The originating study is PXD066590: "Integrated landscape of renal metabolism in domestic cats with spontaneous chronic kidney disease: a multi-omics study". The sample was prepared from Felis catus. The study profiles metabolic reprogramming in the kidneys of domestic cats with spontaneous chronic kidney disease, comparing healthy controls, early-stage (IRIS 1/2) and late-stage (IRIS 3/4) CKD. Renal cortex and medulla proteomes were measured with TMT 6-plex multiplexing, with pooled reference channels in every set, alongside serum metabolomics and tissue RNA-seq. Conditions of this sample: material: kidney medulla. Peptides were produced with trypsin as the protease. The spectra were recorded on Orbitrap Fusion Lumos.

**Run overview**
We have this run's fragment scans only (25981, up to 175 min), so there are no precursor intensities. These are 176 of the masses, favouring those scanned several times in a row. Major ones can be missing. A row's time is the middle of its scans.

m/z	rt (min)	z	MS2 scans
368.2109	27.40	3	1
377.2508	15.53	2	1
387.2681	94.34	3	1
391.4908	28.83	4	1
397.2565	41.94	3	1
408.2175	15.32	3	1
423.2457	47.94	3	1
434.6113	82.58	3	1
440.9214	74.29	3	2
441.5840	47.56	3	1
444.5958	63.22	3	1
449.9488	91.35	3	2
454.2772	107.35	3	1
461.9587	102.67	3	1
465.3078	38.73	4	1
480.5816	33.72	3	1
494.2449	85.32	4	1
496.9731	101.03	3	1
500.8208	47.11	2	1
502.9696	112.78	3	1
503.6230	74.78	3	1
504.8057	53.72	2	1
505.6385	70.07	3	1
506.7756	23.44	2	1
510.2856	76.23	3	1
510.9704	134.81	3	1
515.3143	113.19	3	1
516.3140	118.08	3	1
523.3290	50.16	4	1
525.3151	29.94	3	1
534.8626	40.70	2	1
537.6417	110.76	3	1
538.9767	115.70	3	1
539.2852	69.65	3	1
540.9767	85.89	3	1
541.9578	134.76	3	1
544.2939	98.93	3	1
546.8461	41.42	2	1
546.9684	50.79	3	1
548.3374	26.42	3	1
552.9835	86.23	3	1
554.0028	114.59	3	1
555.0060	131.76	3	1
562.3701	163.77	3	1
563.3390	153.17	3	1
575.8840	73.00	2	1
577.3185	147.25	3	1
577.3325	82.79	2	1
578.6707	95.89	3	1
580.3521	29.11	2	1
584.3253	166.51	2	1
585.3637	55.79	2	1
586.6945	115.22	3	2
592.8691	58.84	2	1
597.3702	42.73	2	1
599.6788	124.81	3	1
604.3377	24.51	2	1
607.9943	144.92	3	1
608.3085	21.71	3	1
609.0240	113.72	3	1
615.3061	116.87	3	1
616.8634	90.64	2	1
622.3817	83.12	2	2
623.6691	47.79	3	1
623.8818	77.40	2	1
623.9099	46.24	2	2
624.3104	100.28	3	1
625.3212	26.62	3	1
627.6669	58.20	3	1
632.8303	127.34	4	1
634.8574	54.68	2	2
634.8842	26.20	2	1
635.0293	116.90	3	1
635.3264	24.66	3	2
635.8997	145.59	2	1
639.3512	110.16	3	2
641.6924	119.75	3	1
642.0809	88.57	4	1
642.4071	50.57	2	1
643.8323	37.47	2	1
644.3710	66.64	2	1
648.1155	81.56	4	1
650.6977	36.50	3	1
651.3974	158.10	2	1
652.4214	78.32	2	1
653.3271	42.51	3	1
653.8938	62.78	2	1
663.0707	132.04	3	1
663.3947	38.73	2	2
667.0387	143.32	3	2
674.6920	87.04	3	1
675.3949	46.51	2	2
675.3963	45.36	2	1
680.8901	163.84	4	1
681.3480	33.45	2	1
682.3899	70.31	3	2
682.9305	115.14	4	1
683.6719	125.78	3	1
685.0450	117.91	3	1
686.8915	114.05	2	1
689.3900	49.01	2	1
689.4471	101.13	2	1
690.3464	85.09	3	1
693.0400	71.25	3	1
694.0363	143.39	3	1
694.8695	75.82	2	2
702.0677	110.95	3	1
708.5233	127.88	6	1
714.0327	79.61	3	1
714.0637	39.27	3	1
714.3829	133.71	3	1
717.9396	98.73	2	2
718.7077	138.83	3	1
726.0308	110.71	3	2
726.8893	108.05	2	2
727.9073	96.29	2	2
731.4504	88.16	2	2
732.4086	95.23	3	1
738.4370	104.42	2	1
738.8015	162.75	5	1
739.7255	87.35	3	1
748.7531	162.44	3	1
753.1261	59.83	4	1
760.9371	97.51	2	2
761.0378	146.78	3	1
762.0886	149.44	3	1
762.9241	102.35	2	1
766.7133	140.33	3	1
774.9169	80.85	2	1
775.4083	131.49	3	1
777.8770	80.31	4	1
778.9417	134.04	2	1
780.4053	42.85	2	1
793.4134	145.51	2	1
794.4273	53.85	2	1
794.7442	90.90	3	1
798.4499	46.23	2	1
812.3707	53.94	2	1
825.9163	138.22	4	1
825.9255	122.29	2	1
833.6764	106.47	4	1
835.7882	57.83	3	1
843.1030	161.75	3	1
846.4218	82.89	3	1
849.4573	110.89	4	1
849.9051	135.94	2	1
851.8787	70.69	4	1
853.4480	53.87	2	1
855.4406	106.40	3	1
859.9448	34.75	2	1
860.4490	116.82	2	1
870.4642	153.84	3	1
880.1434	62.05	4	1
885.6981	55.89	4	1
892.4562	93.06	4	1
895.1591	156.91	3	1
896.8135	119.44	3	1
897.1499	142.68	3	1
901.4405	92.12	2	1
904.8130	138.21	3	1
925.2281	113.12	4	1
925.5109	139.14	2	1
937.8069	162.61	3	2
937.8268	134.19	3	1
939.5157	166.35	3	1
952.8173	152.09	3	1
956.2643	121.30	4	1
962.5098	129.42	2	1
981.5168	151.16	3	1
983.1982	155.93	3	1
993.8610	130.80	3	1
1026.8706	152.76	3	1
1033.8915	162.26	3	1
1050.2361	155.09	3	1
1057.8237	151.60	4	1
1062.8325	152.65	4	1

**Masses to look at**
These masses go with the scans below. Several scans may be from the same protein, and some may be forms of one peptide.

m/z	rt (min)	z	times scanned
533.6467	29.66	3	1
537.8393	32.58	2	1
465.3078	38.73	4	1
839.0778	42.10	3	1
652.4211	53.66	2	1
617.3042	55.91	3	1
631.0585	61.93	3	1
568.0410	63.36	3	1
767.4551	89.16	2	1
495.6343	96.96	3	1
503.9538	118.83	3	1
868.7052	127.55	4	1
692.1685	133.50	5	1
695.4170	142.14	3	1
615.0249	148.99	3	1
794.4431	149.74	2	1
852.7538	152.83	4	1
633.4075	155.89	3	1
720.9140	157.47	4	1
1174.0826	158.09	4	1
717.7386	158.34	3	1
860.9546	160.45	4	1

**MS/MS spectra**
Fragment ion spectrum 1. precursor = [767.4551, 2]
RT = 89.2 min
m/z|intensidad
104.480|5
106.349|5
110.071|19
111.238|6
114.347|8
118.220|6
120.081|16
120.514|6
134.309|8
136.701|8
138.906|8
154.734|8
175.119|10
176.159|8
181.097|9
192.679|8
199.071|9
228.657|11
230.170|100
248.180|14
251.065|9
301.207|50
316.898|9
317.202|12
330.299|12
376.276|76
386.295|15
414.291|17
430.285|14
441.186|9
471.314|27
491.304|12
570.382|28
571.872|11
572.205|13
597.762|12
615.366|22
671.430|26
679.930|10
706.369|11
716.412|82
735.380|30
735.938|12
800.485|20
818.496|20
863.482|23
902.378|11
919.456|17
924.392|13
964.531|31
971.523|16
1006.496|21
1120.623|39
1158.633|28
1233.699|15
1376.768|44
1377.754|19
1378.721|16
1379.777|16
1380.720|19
First choice: [TMT6plex]-AIGVTFPQDK[TMT6plex]
P(correct): 99%
Labelled peaks: y1 at 376.28; y2 at 491.30; y4 at 716.41; y5 at 863.48; y6 at 964.53; y8 at 1120.62; y9 at 1233.70; b1 at 301.21; b2 at 414.29; b3 at 471.31; b4 at 570.38; b5 at 671.43; b6 at 818.50; b9 at 1158.63; b6-H2O at 800.49; a2 at 386.30; immonium F at 120.08; tag ion at 230.17

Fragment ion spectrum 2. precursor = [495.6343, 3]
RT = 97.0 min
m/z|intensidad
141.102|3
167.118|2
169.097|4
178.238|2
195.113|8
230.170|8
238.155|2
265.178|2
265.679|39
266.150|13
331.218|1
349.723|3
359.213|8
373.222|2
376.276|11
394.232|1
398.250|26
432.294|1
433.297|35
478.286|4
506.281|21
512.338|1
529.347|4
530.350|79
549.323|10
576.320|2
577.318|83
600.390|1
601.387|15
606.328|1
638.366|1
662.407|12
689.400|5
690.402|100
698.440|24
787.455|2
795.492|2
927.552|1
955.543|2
First choice: [TMT6plex]-EFALPPAPGK[TMT6plex]
P(correct): 99%
Labelled peaks: y1 at 376.28; y2 at 433.30; y3 at 530.35; y3 2+ at 265.68; y4 at 601.39; y5 at 698.44; y5 2+ at 349.72; y6 at 795.49; y6 2+ at 398.25; b1 at 359.21; b2 at 506.28; b3 at 577.32; b4 at 690.40; b5 at 787.46; b7 at 955.54; y3-H2O at 512.34; a1 at 331.22; a2 at 478.29; a3 at 549.32; a4 at 662.41; a7 at 927.55; int. PA-CO at 141.10; int. PP-CO at 167.12; int. PA at 169.10; int. PP at 195.11; int. PPA at 266.15; tag ion at 230.17

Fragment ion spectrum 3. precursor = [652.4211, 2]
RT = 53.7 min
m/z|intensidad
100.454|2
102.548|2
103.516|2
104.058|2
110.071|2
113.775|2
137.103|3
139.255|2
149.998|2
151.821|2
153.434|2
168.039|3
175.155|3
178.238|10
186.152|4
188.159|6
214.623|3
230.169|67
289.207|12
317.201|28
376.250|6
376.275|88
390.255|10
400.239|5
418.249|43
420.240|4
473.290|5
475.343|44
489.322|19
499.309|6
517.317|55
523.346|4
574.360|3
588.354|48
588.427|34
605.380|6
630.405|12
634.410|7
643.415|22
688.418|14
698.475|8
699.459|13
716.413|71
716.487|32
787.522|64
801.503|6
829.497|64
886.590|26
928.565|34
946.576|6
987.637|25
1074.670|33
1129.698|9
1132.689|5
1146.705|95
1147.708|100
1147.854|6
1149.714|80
First choice: [TMT6plex]-STVAQLVK[TMT6plex]
P(correct): 99%
Labelled peaks: y1 at 376.28; y2 at 475.34; y3 at 588.43; y4 at 716.49; y5 at 787.52; y6 at 886.59; y7 at 987.64; b1 at 317.20; b2 at 418.25; b3 at 517.32; b4 at 588.35; b5 at 716.41; b6 at 829.50; b7 at 928.57; y4-H2O at 698.48; y4-NH3 at 699.46; b2-H2O at 400.24; b3-H2O at 499.31; a1 at 289.21; a2 at 390.26; a3 at 489.32; a5 at 688.42; a6 at 801.50; precursor-H2O 2+ at 643.42; tag ion at 230.17

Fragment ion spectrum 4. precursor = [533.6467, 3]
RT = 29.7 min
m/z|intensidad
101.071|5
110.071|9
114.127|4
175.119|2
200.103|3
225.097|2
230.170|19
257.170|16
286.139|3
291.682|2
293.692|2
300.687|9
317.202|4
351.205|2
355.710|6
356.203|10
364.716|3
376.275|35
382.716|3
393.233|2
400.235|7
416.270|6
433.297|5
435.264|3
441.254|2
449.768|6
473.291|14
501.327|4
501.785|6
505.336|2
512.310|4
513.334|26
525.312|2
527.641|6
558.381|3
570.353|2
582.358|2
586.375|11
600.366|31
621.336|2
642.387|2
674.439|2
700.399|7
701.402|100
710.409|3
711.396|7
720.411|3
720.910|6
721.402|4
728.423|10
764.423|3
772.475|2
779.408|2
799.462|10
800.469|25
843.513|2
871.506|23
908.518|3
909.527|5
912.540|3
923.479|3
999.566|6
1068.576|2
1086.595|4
First choice: [TMT6plex]-SVGIDVAQSHK[TMT6plex]
P(correct): 99%
Labelled peaks: y1 at 376.28; y2 at 513.33; y2 2+ at 257.17; y3 at 600.37; y3 2+ at 300.69; y4 at 728.42; y4 2+ at 364.72; y5 at 799.46; y5 2+ at 400.24; y6 2+ at 449.77; b1 at 317.20; b2 at 416.27; b3 at 473.29; b4 at 586.38; b5 at 701.40; b6 at 800.47; b7 at 871.51; b8 at 999.57; b9 at 1086.60; y3-H2O at 582.36; y3-H2O 2+ at 291.68; y4-H2O at 710.41; y4-NH3 at 711.40; y4-H2O 2+ at 355.71; y4-NH3 2+ at 356.20; y6-NH3 2+ at 441.25; a4 at 558.38; a6 at 772.48; a7 at 843.51; precursor-H2O 3+ at 527.64; int. AQ at 200.10; int. SH at 225.10; int. GID at 286.14; immonium Q at 101.07; immonium H at 110.07; tag ion at 230.17

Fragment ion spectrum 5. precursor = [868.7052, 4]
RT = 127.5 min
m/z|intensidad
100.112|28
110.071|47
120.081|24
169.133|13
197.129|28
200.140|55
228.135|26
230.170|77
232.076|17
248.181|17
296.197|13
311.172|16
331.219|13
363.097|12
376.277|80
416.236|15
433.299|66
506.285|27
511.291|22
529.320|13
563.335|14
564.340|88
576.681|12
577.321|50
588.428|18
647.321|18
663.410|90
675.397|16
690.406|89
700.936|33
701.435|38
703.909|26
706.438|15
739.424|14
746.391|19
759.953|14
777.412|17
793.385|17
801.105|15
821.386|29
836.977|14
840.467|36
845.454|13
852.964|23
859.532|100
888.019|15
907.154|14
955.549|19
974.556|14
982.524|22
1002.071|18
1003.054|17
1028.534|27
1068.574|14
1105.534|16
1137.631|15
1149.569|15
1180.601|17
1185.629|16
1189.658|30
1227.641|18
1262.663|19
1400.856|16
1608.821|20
Compared with scan 2, the neutral mass is about 1986.91 Da heavier. Shared peaks include scan 2's b2, b3, b4, b7 and y1.
First choice: [TMT6plex]-EFALPPAPGK[TMT6plex]EFNFM[Oxidation]HGVGMTYEAK[TMT6plex]
P(correct): 85%
Labelled peaks: y1 at 376.28; y4 at 739.42; y5 at 840.47; y7 at 1028.53; b2 at 506.29; b3 at 577.32; b4 at 690.41; b7 at 955.55; a1 at 331.22; immonium H at 110.07; immonium F at 120.08; tag ion at 230.17

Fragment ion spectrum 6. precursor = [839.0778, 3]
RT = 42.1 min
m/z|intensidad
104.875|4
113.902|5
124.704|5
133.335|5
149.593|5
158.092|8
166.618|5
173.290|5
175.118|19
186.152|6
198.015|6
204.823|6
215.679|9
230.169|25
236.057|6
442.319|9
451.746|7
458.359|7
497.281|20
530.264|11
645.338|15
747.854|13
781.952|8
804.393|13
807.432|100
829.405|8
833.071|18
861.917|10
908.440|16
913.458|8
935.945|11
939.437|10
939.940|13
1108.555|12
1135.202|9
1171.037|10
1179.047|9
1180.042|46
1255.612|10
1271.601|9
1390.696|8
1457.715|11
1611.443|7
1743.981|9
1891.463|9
First choice: [TMT6plex]-GVSGDREENSFSLNSSISSSAR
P(correct): 90%
Labelled peaks: y1 at 175.12; y9 at 908.44; y11 at 1108.56; y12 at 1255.61; y17 2+ at 935.95; b5 at 645.34; b8 2+ at 530.26; b12 2+ at 747.85; b13 2+ at 804.39; y1-NH3 at 158.09; b7-NH3 at 913.46; b16-H2O 2+ at 939.44; b16-NH3 2+ at 939.94; precursor-H2O 3+ at 833.07; tag ion at 230.17

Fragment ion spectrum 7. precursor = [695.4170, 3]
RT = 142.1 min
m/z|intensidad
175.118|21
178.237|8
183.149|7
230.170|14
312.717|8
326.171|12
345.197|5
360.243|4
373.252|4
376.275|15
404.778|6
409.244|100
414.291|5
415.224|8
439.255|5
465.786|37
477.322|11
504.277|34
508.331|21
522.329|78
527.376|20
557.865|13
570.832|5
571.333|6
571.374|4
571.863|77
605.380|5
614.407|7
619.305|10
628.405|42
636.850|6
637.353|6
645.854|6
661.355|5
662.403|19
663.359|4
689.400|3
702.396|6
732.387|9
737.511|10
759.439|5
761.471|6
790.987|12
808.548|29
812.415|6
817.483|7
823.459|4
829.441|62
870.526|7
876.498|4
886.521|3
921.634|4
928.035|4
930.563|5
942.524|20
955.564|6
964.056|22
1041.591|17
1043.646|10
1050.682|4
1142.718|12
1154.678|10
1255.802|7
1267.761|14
First choice: [TMT6plex]-DK[TMT6plex]DILVLPLDLTDR
P(correct): 99%
Labelled peaks: y1 at 175.12; y4 at 504.28; y5 at 619.31; y6 at 732.39; y7 at 829.44; y7 2+ at 415.22; y8 at 942.52; y9 at 1041.59; y10 at 1154.68; y11 at 1267.76; y13 2+ at 870.53; b1 at 345.20; b3 at 817.48; b3 2+ at 409.24; b4 at 930.56; b4 2+ at 465.79; b5 at 1043.65; b5 2+ at 522.33; b6 at 1142.72; b6 2+ at 571.86; b7 at 1255.80; b7 2+ at 628.41; b10 2+ at 790.99; b13 2+ at 955.56; y7-NH3 at 812.42; int. PLD at 326.17; int. LPLD at 439.26; tag ion at 230.17

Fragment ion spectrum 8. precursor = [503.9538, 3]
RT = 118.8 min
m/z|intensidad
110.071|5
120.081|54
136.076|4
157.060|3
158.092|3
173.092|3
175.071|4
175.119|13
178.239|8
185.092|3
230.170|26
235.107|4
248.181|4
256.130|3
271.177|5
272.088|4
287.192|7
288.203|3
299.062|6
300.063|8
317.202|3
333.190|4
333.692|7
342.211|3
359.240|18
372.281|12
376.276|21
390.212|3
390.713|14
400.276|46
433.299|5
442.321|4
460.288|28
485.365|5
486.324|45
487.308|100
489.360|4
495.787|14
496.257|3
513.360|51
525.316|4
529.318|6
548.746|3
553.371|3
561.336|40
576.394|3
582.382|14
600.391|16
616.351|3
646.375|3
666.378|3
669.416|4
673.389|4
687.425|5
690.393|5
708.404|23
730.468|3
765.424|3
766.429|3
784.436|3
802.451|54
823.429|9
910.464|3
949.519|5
First choice: [TMT6plex]-GLISSDFTTALR
P(correct): 99%
Labelled peaks: y1 at 175.12; y2 at 288.20; y3 at 359.24; y4 at 460.29; y5 at 561.34; y6 at 708.40; y7 at 823.43; y8 at 910.46; b1 at 287.19; b2 at 400.28; b3 at 513.36; b4 at 600.39; b5 at 687.43; b6 at 802.45; b7 at 949.52; y1-NH3 at 158.09; y2-NH3 at 271.18; y3-NH3 at 342.21; y6-H2O at 690.39; b4-H2O at 582.38; b5-H2O at 669.42; b6-H2O at 784.44; a2 at 372.28; a3 at 485.37; int. SS-H2O at 157.06; int. TA at 173.09; int. SS at 175.07; immonium F at 120.08; tag ion at 230.17

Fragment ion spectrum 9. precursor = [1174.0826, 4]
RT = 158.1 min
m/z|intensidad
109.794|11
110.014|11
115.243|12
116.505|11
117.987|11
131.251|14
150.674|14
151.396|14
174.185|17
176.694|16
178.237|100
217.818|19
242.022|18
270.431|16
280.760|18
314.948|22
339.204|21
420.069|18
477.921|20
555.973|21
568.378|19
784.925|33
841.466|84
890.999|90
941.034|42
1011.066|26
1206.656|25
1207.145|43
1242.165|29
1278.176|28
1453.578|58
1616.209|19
First choice: [TMT6plex]-LTDADAMK[TMT6plex]YTIVVSATASDAAPLQYLAPYSGC[Carbamidomethyl]SMGEYFR via the M+1 peak
P(correct): 60%
Labelled peaks: y12 at 1453.58; b10 2+ at 784.93; b11 2+ at 841.47; b12 2+ at 891.00; b19 2+ at 1206.66; b20 2+ at 1242.17; b15-NH3 2+ at 1011.07; int. PLQ at 339.20

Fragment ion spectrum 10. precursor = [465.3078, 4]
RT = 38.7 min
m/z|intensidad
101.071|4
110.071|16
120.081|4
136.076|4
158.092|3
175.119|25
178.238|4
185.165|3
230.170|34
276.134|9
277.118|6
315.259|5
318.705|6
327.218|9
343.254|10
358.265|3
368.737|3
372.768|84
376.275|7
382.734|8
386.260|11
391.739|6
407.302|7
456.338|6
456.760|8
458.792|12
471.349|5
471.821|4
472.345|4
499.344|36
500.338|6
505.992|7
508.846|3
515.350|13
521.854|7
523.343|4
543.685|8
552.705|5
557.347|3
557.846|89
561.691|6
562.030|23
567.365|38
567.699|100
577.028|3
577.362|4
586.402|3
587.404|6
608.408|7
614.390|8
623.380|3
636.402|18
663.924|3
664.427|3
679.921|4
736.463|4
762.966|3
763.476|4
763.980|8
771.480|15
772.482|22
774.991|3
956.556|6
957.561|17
First choice: [TMT6plex]-LIK[TMT6plex]EGDIVK[TMT6plex]R
P(correct): 99%
Labelled peaks: y1 at 175.12; y4 2+ at 372.77; y6 2+ at 458.79; y9 3+ at 505.99; b1 at 343.25; b2 at 456.34; b3 2+ at 407.30; b4 2+ at 471.82; b5 2+ at 500.34; b6 2+ at 557.85; b7 2+ at 614.39; b8 2+ at 663.92; y1-NH3 at 158.09; y2-NH3 at 515.35; a1 at 315.26; tag ion at 230.17; b8 2+ isotope at 664.43

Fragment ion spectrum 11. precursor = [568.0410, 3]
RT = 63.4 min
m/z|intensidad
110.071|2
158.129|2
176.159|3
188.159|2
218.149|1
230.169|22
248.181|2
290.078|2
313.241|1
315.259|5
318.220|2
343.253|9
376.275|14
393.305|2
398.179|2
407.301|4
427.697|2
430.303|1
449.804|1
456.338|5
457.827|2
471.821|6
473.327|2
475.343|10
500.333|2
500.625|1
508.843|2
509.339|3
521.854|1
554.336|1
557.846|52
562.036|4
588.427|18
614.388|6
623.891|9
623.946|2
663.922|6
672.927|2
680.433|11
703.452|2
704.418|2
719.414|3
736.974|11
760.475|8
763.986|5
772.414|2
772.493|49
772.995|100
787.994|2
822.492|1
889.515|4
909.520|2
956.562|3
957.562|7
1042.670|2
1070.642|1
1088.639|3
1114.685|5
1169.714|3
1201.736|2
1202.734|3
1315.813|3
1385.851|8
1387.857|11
Against scan 10, this peptide measures about 156.10 Da lighter. The peaks in common include scan 10's b1, b2, b3 2+, b4 2+, b5 2+, b6 2+, b7 2+ and b8 2+.
First choice: [TMT6plex]-LIK[TMT6plex]EGDIVK[TMT6plex]
P(correct): 70%
Other possibilities: [TMT6plex]-ILK[TMT6plex]EGDLVK[TMT6plex] - 25%
Leucine and isoleucine cannot be told apart here.
Labelled peaks, taking the likeliest candidate: y1 at 376.28; y2 at 475.34; y3 at 588.43; y4 at 703.45; y5 at 760.48; y6 at 889.52; y7 2+ at 623.89; y8 2+ at 680.43; b1 at 343.25; b2 at 456.34; b3 2+ at 407.30; b4 2+ at 471.82; b5 2+ at 500.33; b6 at 1114.69; b6 2+ at 557.85; b7 2+ at 614.39; b8 2+ at 663.92; a1 at 315.26; precursor-H2O 3+ at 562.04; tag ion at 230.17

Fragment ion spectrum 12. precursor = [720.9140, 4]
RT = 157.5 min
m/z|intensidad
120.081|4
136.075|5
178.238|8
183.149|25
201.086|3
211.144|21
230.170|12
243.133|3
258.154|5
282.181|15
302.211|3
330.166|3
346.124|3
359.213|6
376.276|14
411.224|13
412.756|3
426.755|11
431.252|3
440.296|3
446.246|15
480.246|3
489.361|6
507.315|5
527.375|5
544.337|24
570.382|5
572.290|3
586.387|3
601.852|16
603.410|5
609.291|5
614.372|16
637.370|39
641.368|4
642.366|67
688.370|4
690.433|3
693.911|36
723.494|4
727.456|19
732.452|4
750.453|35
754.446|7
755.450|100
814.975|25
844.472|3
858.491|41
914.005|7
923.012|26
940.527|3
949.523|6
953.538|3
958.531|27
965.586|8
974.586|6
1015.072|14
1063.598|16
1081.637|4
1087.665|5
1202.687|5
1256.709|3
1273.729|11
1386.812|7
First choice: [TMT6plex]-ESPVIPLAESELLADILEEARK[TMT6plex]
P(correct): 99%
Labelled peaks: y1 at 376.28; y3 at 603.41; y3 2+ at 302.21; y4 at 732.45; y5 2+ at 431.25; y6 at 974.59; y7 at 1087.67; y7 2+ at 544.34; y8 at 1202.69; y8 2+ at 601.85; y9 at 1273.73; y9 2+ at 637.37; y10 at 1386.81; y10 2+ at 693.91; y11 2+ at 750.45; y12 2+ at 814.98; y13 2+ at 858.49; y14 2+ at 923.01; y15 2+ at 958.53; y16 2+ at 1015.07; y17 2+ at 1063.60; b1 at 359.21; b2 at 446.25; b4 at 642.37; b5 at 755.45; b7 at 965.59; y3-NH3 at 586.39; y5-NH3 at 844.47; y9-NH3 at 1256.71; y14-H2O 2+ at 914.01; y15-H2O 2+ at 949.52; a4 at 614.37; a5 at 727.46; int. IP-CO at 183.15; int. AE at 201.09; int. IP at 211.14; int. EL at 243.13; int. PLA at 282.18; int. SEL at 330.17; int. ESE at 346.12; int. PLAE at 411.22; tag ion at 230.17

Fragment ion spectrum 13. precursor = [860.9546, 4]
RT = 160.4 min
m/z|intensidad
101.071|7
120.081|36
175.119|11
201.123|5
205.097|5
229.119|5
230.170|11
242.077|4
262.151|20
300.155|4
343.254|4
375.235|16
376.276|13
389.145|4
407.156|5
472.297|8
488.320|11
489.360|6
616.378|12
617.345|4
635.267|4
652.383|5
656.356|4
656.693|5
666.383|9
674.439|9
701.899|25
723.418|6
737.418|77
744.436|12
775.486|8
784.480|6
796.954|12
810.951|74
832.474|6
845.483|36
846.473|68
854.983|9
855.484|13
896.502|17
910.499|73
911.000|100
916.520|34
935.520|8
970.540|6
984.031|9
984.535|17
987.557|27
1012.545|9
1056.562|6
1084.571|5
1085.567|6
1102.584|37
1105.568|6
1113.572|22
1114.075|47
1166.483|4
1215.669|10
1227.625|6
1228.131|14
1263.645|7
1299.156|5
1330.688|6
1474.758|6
First choice: [TMT6plex]-LELAQYREVAAFAQFGSDLDAATQQLLSR
P(correct): 99%
Labelled peaks: y1 at 175.12; y2 at 262.15; y3 at 375.24; y4 at 488.32; y5 at 616.38; y6 at 744.44; y7 at 845.48; y8 at 916.52; y9 at 987.56; y10 at 1102.58; y11 at 1215.67; y12 at 1330.69; y14 at 1474.76; b1 at 343.25; b2 at 472.30; b5 at 784.48; b9 2+ at 666.38; b10 2+ at 701.90; b11 2+ at 737.42; b12 2+ at 810.95; b13 2+ at 846.47; b14 2+ at 910.50; b15 2+ at 984.03; b16 2+ at 1012.55; b18 2+ at 1113.57; b20 2+ at 1227.63; y9-NH3 at 970.54; y10-H2O at 1084.57; y10-NH3 at 1085.57; int. LS at 201.12; int. FG at 205.10; int. EV at 229.12; int. EVA at 300.16; int. FGSD at 407.16; immonium Q at 101.07; immonium F at 120.08; tag ion at 230.17; b14 2+ isotope at 911.00; b15 2+ isotope at 984.54; b18 2+ isotope at 1114.08; b20 2+ isotope at 1228.13

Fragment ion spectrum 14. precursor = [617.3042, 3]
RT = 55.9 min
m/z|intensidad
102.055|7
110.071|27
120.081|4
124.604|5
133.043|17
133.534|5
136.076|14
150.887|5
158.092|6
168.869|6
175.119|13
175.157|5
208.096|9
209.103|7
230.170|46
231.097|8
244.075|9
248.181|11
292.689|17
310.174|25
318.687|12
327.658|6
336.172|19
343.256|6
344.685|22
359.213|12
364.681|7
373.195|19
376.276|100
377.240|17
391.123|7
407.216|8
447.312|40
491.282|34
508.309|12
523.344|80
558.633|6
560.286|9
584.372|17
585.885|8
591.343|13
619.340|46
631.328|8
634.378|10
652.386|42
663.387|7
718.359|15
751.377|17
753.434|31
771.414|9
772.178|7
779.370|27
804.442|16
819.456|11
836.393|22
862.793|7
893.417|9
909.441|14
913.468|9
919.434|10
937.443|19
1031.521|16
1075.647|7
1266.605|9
First choice: [TMT6plex]-FNQC[Carbamidomethyl]GTC[Carbamidomethyl]TEFK[TMT6plex]
P(correct): 99%
Labelled peaks: y1 at 376.28; y2 at 523.34; y3 at 652.39; y4 at 753.43; y5 at 913.47; b1 at 377.24; b2 at 491.28; b3 at 619.34; b4 at 779.37; b5 at 836.39; b6 at 937.44; y3-H2O at 634.38; b6-H2O at 919.43; a3 at 591.34; a4 at 751.38; a6 at 909.44; int. TE at 231.10; immonium E at 102.06; immonium F at 120.08; immonium C(cam) at 133.04; tag ion at 230.17

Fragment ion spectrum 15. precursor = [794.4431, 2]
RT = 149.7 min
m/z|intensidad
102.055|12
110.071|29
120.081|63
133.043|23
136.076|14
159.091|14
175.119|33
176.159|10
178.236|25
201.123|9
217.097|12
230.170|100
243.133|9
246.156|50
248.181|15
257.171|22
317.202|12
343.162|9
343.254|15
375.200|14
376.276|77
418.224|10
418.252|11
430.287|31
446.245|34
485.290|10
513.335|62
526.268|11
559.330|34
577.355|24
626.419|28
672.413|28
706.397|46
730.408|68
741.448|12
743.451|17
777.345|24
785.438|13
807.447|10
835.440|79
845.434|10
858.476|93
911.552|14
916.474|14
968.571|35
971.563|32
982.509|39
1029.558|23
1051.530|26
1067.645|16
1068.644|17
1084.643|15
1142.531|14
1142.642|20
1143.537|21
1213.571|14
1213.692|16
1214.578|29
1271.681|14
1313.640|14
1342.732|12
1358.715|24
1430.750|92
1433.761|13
First choice: [TMT6plex]-SELLADILEEAR
P(correct): 99%
Labelled peaks: y1 at 175.12; y2 at 246.16; y3 at 375.20; y6 at 730.41; y7 at 845.43; y8 at 916.47; y9 at 1029.56; y10 at 1142.64; y11 at 1271.68; b1 at 317.20; b2 at 446.25; b3 at 559.33; b4 at 672.41; b5 at 743.45; b6 at 858.48; b7 at 971.56; b8 at 1084.64; b9 at 1213.69; b10 at 1342.73; a2 at 418.25; precursor-H2O 2+ at 785.44; immonium E at 102.06; tag ion at 230.17

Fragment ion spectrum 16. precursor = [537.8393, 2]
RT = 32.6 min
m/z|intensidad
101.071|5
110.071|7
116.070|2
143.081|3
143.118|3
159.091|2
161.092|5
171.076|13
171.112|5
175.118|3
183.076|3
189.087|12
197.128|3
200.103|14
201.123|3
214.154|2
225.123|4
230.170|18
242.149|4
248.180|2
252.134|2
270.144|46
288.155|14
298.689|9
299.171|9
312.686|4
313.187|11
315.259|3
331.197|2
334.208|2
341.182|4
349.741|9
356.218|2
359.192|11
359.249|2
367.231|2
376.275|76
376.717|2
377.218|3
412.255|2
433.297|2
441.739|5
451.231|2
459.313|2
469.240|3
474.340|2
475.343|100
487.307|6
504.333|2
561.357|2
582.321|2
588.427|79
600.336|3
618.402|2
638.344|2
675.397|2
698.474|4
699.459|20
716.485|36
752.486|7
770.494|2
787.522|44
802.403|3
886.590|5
Relative to scan 3, this peptide measures about 229.16 Da lighter. Recurring here: scan 3's y1, y2, y3, y4, y5 and y6. Shifted by that mass: that scan's b2 to 189.09, b3 to 288.16, b4 to 359.19, b6 to 600.34.
First choice: STVAQLVK[TMT6plex]
P(correct): 99%
Labelled peaks: y1 at 376.28; y2 at 475.34; y3 at 588.43; y4 at 716.49; y5 at 787.52; y6 at 886.59; b2 at 189.09; b3 at 288.16; b4 at 359.19; b6 at 600.34; y1-NH3 at 359.25; y4-H2O at 698.47; y4-NH3 at 699.46; y5-NH3 at 770.49; b2-H2O at 171.08; b3-H2O at 270.14; b4-H2O at 341.18; b5-H2O at 469.24; b6-H2O at 582.32; a2 at 161.09; a4 at 331.20; int. VA-CO at 143.12; int. VA at 171.11; int. AQ at 200.10; int. TV at 201.12; int. QL-CO at 214.15; int. QL at 242.15; int. VAQ at 299.17; int. AQL at 313.19; int. VAQL at 412.26; immonium Q at 101.07; tag ion at 230.17

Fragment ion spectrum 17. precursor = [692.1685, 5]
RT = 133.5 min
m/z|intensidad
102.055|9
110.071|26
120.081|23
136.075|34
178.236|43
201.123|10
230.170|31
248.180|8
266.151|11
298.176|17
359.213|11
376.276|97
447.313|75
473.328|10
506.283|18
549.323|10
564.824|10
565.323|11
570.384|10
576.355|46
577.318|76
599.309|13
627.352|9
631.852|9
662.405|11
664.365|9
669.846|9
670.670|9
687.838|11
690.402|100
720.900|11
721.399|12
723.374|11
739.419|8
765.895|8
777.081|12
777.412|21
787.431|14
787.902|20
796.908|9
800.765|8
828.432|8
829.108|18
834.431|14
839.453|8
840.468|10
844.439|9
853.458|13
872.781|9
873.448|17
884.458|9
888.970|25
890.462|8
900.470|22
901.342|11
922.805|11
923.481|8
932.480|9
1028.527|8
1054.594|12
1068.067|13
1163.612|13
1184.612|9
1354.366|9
First choice: [TMT6plex]-EFALPPAPGK[TMT6plex]EFNFMHGVGMTYEAK[TMT6plex] via the M+1 peak
P(correct): 99%
Labelled peaks: y1 at 376.28; y2 at 447.31; y3 at 576.36; y4 at 739.42; y5 at 840.47; y7 at 1028.53; y9 at 1184.61; y18 3+ at 834.43; y20 3+ at 890.46; y21 3+ at 922.81; b1 at 359.21; b2 at 506.28; b3 at 577.32; b4 at 690.40; b15 2+ at 1068.07; b17 3+ at 777.08; b19 3+ at 829.11; b20 3+ at 872.78; a3 at 549.32; a4 at 662.41; int. PPA at 266.15; immonium E at 102.06; immonium H at 110.07; immonium F at 120.08; immonium Y at 136.08; tag ion at 230.17; b17 3+ isotope at 777.41

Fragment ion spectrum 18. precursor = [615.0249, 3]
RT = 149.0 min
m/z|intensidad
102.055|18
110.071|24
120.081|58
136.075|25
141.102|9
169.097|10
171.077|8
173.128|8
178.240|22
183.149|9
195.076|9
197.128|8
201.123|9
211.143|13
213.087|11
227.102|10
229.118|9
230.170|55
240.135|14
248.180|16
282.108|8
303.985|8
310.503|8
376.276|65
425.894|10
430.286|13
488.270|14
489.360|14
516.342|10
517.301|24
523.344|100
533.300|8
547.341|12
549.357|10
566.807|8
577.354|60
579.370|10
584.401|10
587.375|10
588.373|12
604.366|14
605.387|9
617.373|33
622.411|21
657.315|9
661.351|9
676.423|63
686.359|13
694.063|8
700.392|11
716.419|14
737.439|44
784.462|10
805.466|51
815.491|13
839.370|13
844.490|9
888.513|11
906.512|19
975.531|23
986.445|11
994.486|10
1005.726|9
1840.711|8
First choice: [TMT6plex]-SLFVETSLDVFK[TMT6plex]
P(correct): 99%
Labelled peaks: y1 at 376.28; y2 at 523.34; y3 at 622.41; y4 at 737.44; b2 at 430.29; b3 at 577.35; b4 at 676.42; b5 at 805.47; b6 at 906.51; y3-NH3 at 605.39; b7-H2O at 975.53; a3 at 549.36; int. SL-CO at 173.13; int. SL at 201.12; int. VE at 229.12; immonium E at 102.06; immonium F at 120.08; tag ion at 230.17
Apparently also in the isolation window: [TMT6plex]-MVGVPAAFDM[Oxidation]MLTGR (3+), giving b3 at 517.30; b6 at 784.46; y7 at 839.37; y8 at 986.45

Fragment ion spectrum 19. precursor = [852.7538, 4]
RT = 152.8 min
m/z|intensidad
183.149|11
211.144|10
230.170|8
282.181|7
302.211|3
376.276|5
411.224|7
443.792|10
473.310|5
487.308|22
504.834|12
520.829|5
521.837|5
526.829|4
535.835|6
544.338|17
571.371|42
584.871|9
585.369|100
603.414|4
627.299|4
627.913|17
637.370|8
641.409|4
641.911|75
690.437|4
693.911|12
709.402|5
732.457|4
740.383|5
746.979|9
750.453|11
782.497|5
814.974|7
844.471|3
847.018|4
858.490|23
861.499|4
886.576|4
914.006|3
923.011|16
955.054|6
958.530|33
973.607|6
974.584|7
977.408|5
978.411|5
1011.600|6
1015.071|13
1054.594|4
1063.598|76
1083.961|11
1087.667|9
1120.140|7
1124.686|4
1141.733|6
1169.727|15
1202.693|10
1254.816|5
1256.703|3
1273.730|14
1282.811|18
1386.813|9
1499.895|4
Relative to scan 12, this peptide measures about 527.36 Da heavier. The peaks in common include that scan's y10 2+, y11 2+, y12 2+, y13 2+, y14 2+, y15 2+, y16 2+ and y17 2+. Shifted by that mass: that scan's b1 to 886.58 (b4 here), b2 to 973.61 (b5 here), b4 to 1169.73 (b7 here), b5 to 1282.81 (b8 here).
First choice: [TMT6plex]-GLK[TMT6plex]ESPVIPLAESELLADILEEARK[TMT6plex]
P(correct): 99%
Labelled peaks: y1 at 376.28; y3 at 603.41; y3 2+ at 302.21; y4 at 732.46; y5 at 861.50; y6 at 974.58; y7 at 1087.67; y7 2+ at 544.34; y8 at 1202.69; y9 at 1273.73; y9 2+ at 637.37; y10 at 1386.81; y10 2+ at 693.91; y11 at 1499.90; y11 2+ at 750.45; y12 2+ at 814.97; y13 2+ at 858.49; y14 2+ at 923.01; y15 2+ at 958.53; y16 2+ at 1015.07; y17 2+ at 1063.60; y17 3+ at 709.40; y18 2+ at 1120.14; b4 at 886.58; b4 2+ at 443.79; b5 at 973.61; b5 2+ at 487.31; b6 2+ at 535.84; b7 at 1169.73; b7 2+ at 585.37; b8 at 1282.81; b8 2+ at 641.91; b9 2+ at 690.44; b10 2+ at 746.98; b11 2+ at 782.50; b12 2+ at 847.02; b14 2+ at 955.05; b15 2+ at 1011.60; y5-NH3 at 844.47; y9-NH3 at 1256.70; y14-H2O 2+ at 914.01; y17-H2O 2+ at 1054.59; b6-H2O 2+ at 526.83; a7 at 1141.73; a8 at 1254.82; int. IP-CO at 183.15; int. IP at 211.14; int. PLA at 282.18; int. PLAE at 411.22; int. PLAESE at 627.30; tag ion at 230.17

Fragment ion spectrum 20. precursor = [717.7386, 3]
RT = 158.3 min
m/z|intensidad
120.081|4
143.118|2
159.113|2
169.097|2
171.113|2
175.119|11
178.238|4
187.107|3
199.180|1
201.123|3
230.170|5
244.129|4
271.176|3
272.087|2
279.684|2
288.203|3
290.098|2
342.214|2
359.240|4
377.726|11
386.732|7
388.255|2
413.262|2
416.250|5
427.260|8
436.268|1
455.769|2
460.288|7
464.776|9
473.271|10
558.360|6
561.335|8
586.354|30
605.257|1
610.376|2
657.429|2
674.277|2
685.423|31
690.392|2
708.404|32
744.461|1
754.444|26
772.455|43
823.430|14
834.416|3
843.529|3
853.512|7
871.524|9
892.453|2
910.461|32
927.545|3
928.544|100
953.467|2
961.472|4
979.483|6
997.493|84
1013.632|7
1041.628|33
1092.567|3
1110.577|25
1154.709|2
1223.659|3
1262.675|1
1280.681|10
Relative to scan 8, the neutral mass is about 641.35 Da heavier. Shared peaks include scan 8's y1, y2, y3, y4, y5, y6, y7 and y8. Shifted by that mass: that scan's b1 to 928.54 (b7 here), b2 to 1041.63 (b8 here), b3 to 1154.71 (b9 here).
First choice: [TMT6plex]-WGIVSVGLISSDFTTALR
P(correct): 99%
Labelled peaks: y1 at 175.12; y2 at 288.20; y3 at 359.24; y4 at 460.29; y5 at 561.34; y6 at 708.40; y7 at 823.43; y8 at 910.46; y9 at 997.49; y10 at 1110.58; y11 at 1223.66; y12 at 1280.68; b1 at 416.25; b2 at 473.27; b3 at 586.35; b4 at 685.42; b5 at 772.46; b6 at 871.52; b7 at 928.54; b8 at 1041.63; b9 at 1154.71; y2-NH3 at 271.18; y3-NH3 at 342.21; y8-H2O at 892.45; y9-H2O at 979.48; y10-H2O at 1092.57; y12-H2O at 1262.68; b5-H2O at 754.44; b6-H2O at 853.51; a1 at 388.26; a3 at 558.36; a4 at 657.43; a5 at 744.46; a6 at 843.53; a8 at 1013.63; int. GI-CO at 143.12; int. VS-CO at 159.11; int. VS-H2O at 169.10; int. GI at 171.11; int. VS at 187.11; int. IS at 201.12; int. SVG at 244.13; int. SSD-H2O at 272.09; int. SSD at 290.10; immonium F at 120.08; tag ion at 230.17

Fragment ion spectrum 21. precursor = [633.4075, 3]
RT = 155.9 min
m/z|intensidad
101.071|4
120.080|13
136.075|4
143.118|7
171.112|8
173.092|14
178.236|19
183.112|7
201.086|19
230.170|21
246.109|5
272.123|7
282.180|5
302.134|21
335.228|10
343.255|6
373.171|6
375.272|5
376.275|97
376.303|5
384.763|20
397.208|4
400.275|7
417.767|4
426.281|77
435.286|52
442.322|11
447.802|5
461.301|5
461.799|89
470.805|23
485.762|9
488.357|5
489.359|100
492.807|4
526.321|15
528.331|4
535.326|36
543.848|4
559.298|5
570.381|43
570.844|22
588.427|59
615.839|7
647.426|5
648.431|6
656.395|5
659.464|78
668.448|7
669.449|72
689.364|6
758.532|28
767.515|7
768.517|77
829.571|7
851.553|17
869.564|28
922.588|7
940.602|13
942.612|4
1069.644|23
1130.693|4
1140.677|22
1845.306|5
First choice: [TMT6plex]-IVQVVTAEAVAVLK[TMT6plex]
P(correct): 99%
Labelled peaks: y1 at 376.28; y2 at 489.36; y3 at 588.43; y4 at 659.46; y5 at 758.53; y6 at 829.57; y9 at 1130.69; b1 at 343.26; b2 at 442.32; b3 at 570.38; b4 at 669.45; b5 at 768.52; b6 at 869.56; b7 at 940.60; b8 at 1069.64; b9 at 1140.68; y7-H2O 2+ at 470.81; b6-H2O at 851.55; b7-H2O at 922.59; int. AV-CO at 143.12; int. AV at 171.11; int. TA at 173.09; int. AE at 201.09; int. AEA at 272.12; int. TAE at 302.13; int. TAEA at 373.17; immonium Q at 101.07; tag ion at 230.17

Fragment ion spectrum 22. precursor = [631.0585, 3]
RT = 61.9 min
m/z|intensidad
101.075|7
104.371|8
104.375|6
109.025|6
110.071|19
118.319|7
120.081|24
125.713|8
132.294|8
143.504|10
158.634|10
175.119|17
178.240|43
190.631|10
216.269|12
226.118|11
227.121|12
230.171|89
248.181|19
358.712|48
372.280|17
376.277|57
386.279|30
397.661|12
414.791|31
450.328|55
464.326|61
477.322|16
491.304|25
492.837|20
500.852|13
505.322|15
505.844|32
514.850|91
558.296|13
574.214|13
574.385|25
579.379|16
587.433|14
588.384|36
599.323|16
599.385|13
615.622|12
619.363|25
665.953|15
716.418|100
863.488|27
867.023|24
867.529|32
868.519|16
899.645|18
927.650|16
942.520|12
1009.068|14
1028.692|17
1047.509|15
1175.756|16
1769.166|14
Compared with scan 1, the neutral mass is about 357.26 Da heavier. The peaks in common include scan 1's y1, y2, y4 and y5. Shifted by that mass: scan 1's b4 to 927.65 (b5 here), b5 to 1028.69 (b6 here), b6 to 1175.76 (b7 here).
First choice: [TMT6plex]-K[TMT6plex]AIGVTFPQDK[TMT6plex]
P(correct): 99%
Labelled peaks: y1 at 376.28; y2 at 491.30; y3 at 619.36; y4 at 716.42; y4 2+ at 358.71; y5 at 863.49; b1 at 587.43; b3 2+ at 386.28; b4 2+ at 414.79; b5 at 927.65; b5 2+ at 464.33; b6 at 1028.69; b6 2+ at 514.85; b7 at 1175.76; b7 2+ at 588.38; b6-H2O 2+ at 505.84; b7-H2O 2+ at 579.38; a5 at 899.65; int. PQ at 226.12; immonium F at 120.08; tag ion at 230.17

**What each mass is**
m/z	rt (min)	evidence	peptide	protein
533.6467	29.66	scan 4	[TMT6plex]-SVGIDVAQSHK[TMT6plex]	DHRS7
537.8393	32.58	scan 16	STVAQLVK[TMT6plex]	ATP5F1A
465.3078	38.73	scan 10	[TMT6plex]-LIK[TMT6plex]EGDIVK[TMT6plex]R	ATP5F1A
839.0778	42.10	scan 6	[TMT6plex]-GVSGDREENSFSLNSSISSSAR	MAP2
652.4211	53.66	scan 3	[TMT6plex]-STVAQLVK[TMT6plex]	ATP5F1A
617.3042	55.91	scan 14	[TMT6plex]-FNQC[Carbamidomethyl]GTC[Carbamidomethyl]TEFK[TMT6plex]	CTSZ
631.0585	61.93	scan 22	[TMT6plex]-K[TMT6plex]AIGVTFPQDK[TMT6plex]	BAX
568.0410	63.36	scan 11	[TMT6plex]-LIK[TMT6plex]EGDIVK[TMT6plex] (I or L uncertain)	ATP5F1A
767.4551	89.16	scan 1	[TMT6plex]-AIGVTFPQDK[TMT6plex]	BAX
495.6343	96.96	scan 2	[TMT6plex]-EFALPPAPGK[TMT6plex]	BAX
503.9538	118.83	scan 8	[TMT6plex]-GLISSDFTTALR	BAX
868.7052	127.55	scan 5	[TMT6plex]-EFALPPAPGK[TMT6plex]EFNFM[Oxidation]HGVGMTYEAK[TMT6plex]	BAX
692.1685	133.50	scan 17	[TMT6plex]-EFALPPAPGK[TMT6plex]EFNFMHGVGMTYEAK[TMT6plex] via the M+1 peak	BAX
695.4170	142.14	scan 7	[TMT6plex]-DK[TMT6plex]DILVLPLDLTDR	DHRS7
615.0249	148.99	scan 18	[TMT6plex]-SLFVETSLDVFK[TMT6plex]	DHRS7
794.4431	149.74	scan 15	[TMT6plex]-SELLADILEEAR	BAX
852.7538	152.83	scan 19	[TMT6plex]-GLK[TMT6plex]ESPVIPLAESELLADILEEARK[TMT6plex]	BAX
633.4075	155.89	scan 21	[TMT6plex]-IVQVVTAEAVAVLK[TMT6plex]	MAP2
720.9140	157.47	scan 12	[TMT6plex]-ESPVIPLAESELLADILEEARK[TMT6plex]	BAX
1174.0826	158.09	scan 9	[TMT6plex]-LTDADAMK[TMT6plex]YTIVVSATASDAAPLQYLAPYSGC[Carbamidomethyl]SMGEYFR via the M+1 peak (uncertain)	ATP5F1A, if the peptide is right
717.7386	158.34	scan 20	[TMT6plex]-WGIVSVGLISSDFTTALR	BAX
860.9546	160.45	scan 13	[TMT6plex]-LELAQYREVAAFAQFGSDLDAATQQLLSR	ATP5F1A

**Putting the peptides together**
- Scans 1, 2, 5, 8, 12, 15, 17, 19, 20 and 22: 9 peptides of Trans-1,2-dihydrobenzene-1,2-diol dehydrogenase (BAX, A0ABI7Y8B6). These scans cover residues 5-22, 267-291 and 300-334 of its 335 residues.
- Scans 3, 10, 11, 13 and 16: 4 peptides of ATP synthase subunit alpha (ATP5F1A, A0ABI7YD11). These scans cover residues 124-133, 254-261 and 435-463 of its 553 residues. Scan 9 may belong here too.
- Scans 4, 7 and 18: 3 peptides of Dehydrogenase/reductase 7 (DHRS7, A0ABI7ZD10). These scans cover residues 102-115, 145-156 and 253-263 of its 339 residues.
- Scans 6 and 21: 2 peptides of Microtubule-associated protein (MAP2, A0ABI7YU90). These scans cover residues 94-107 and 1576-1597 of its 1881 residues.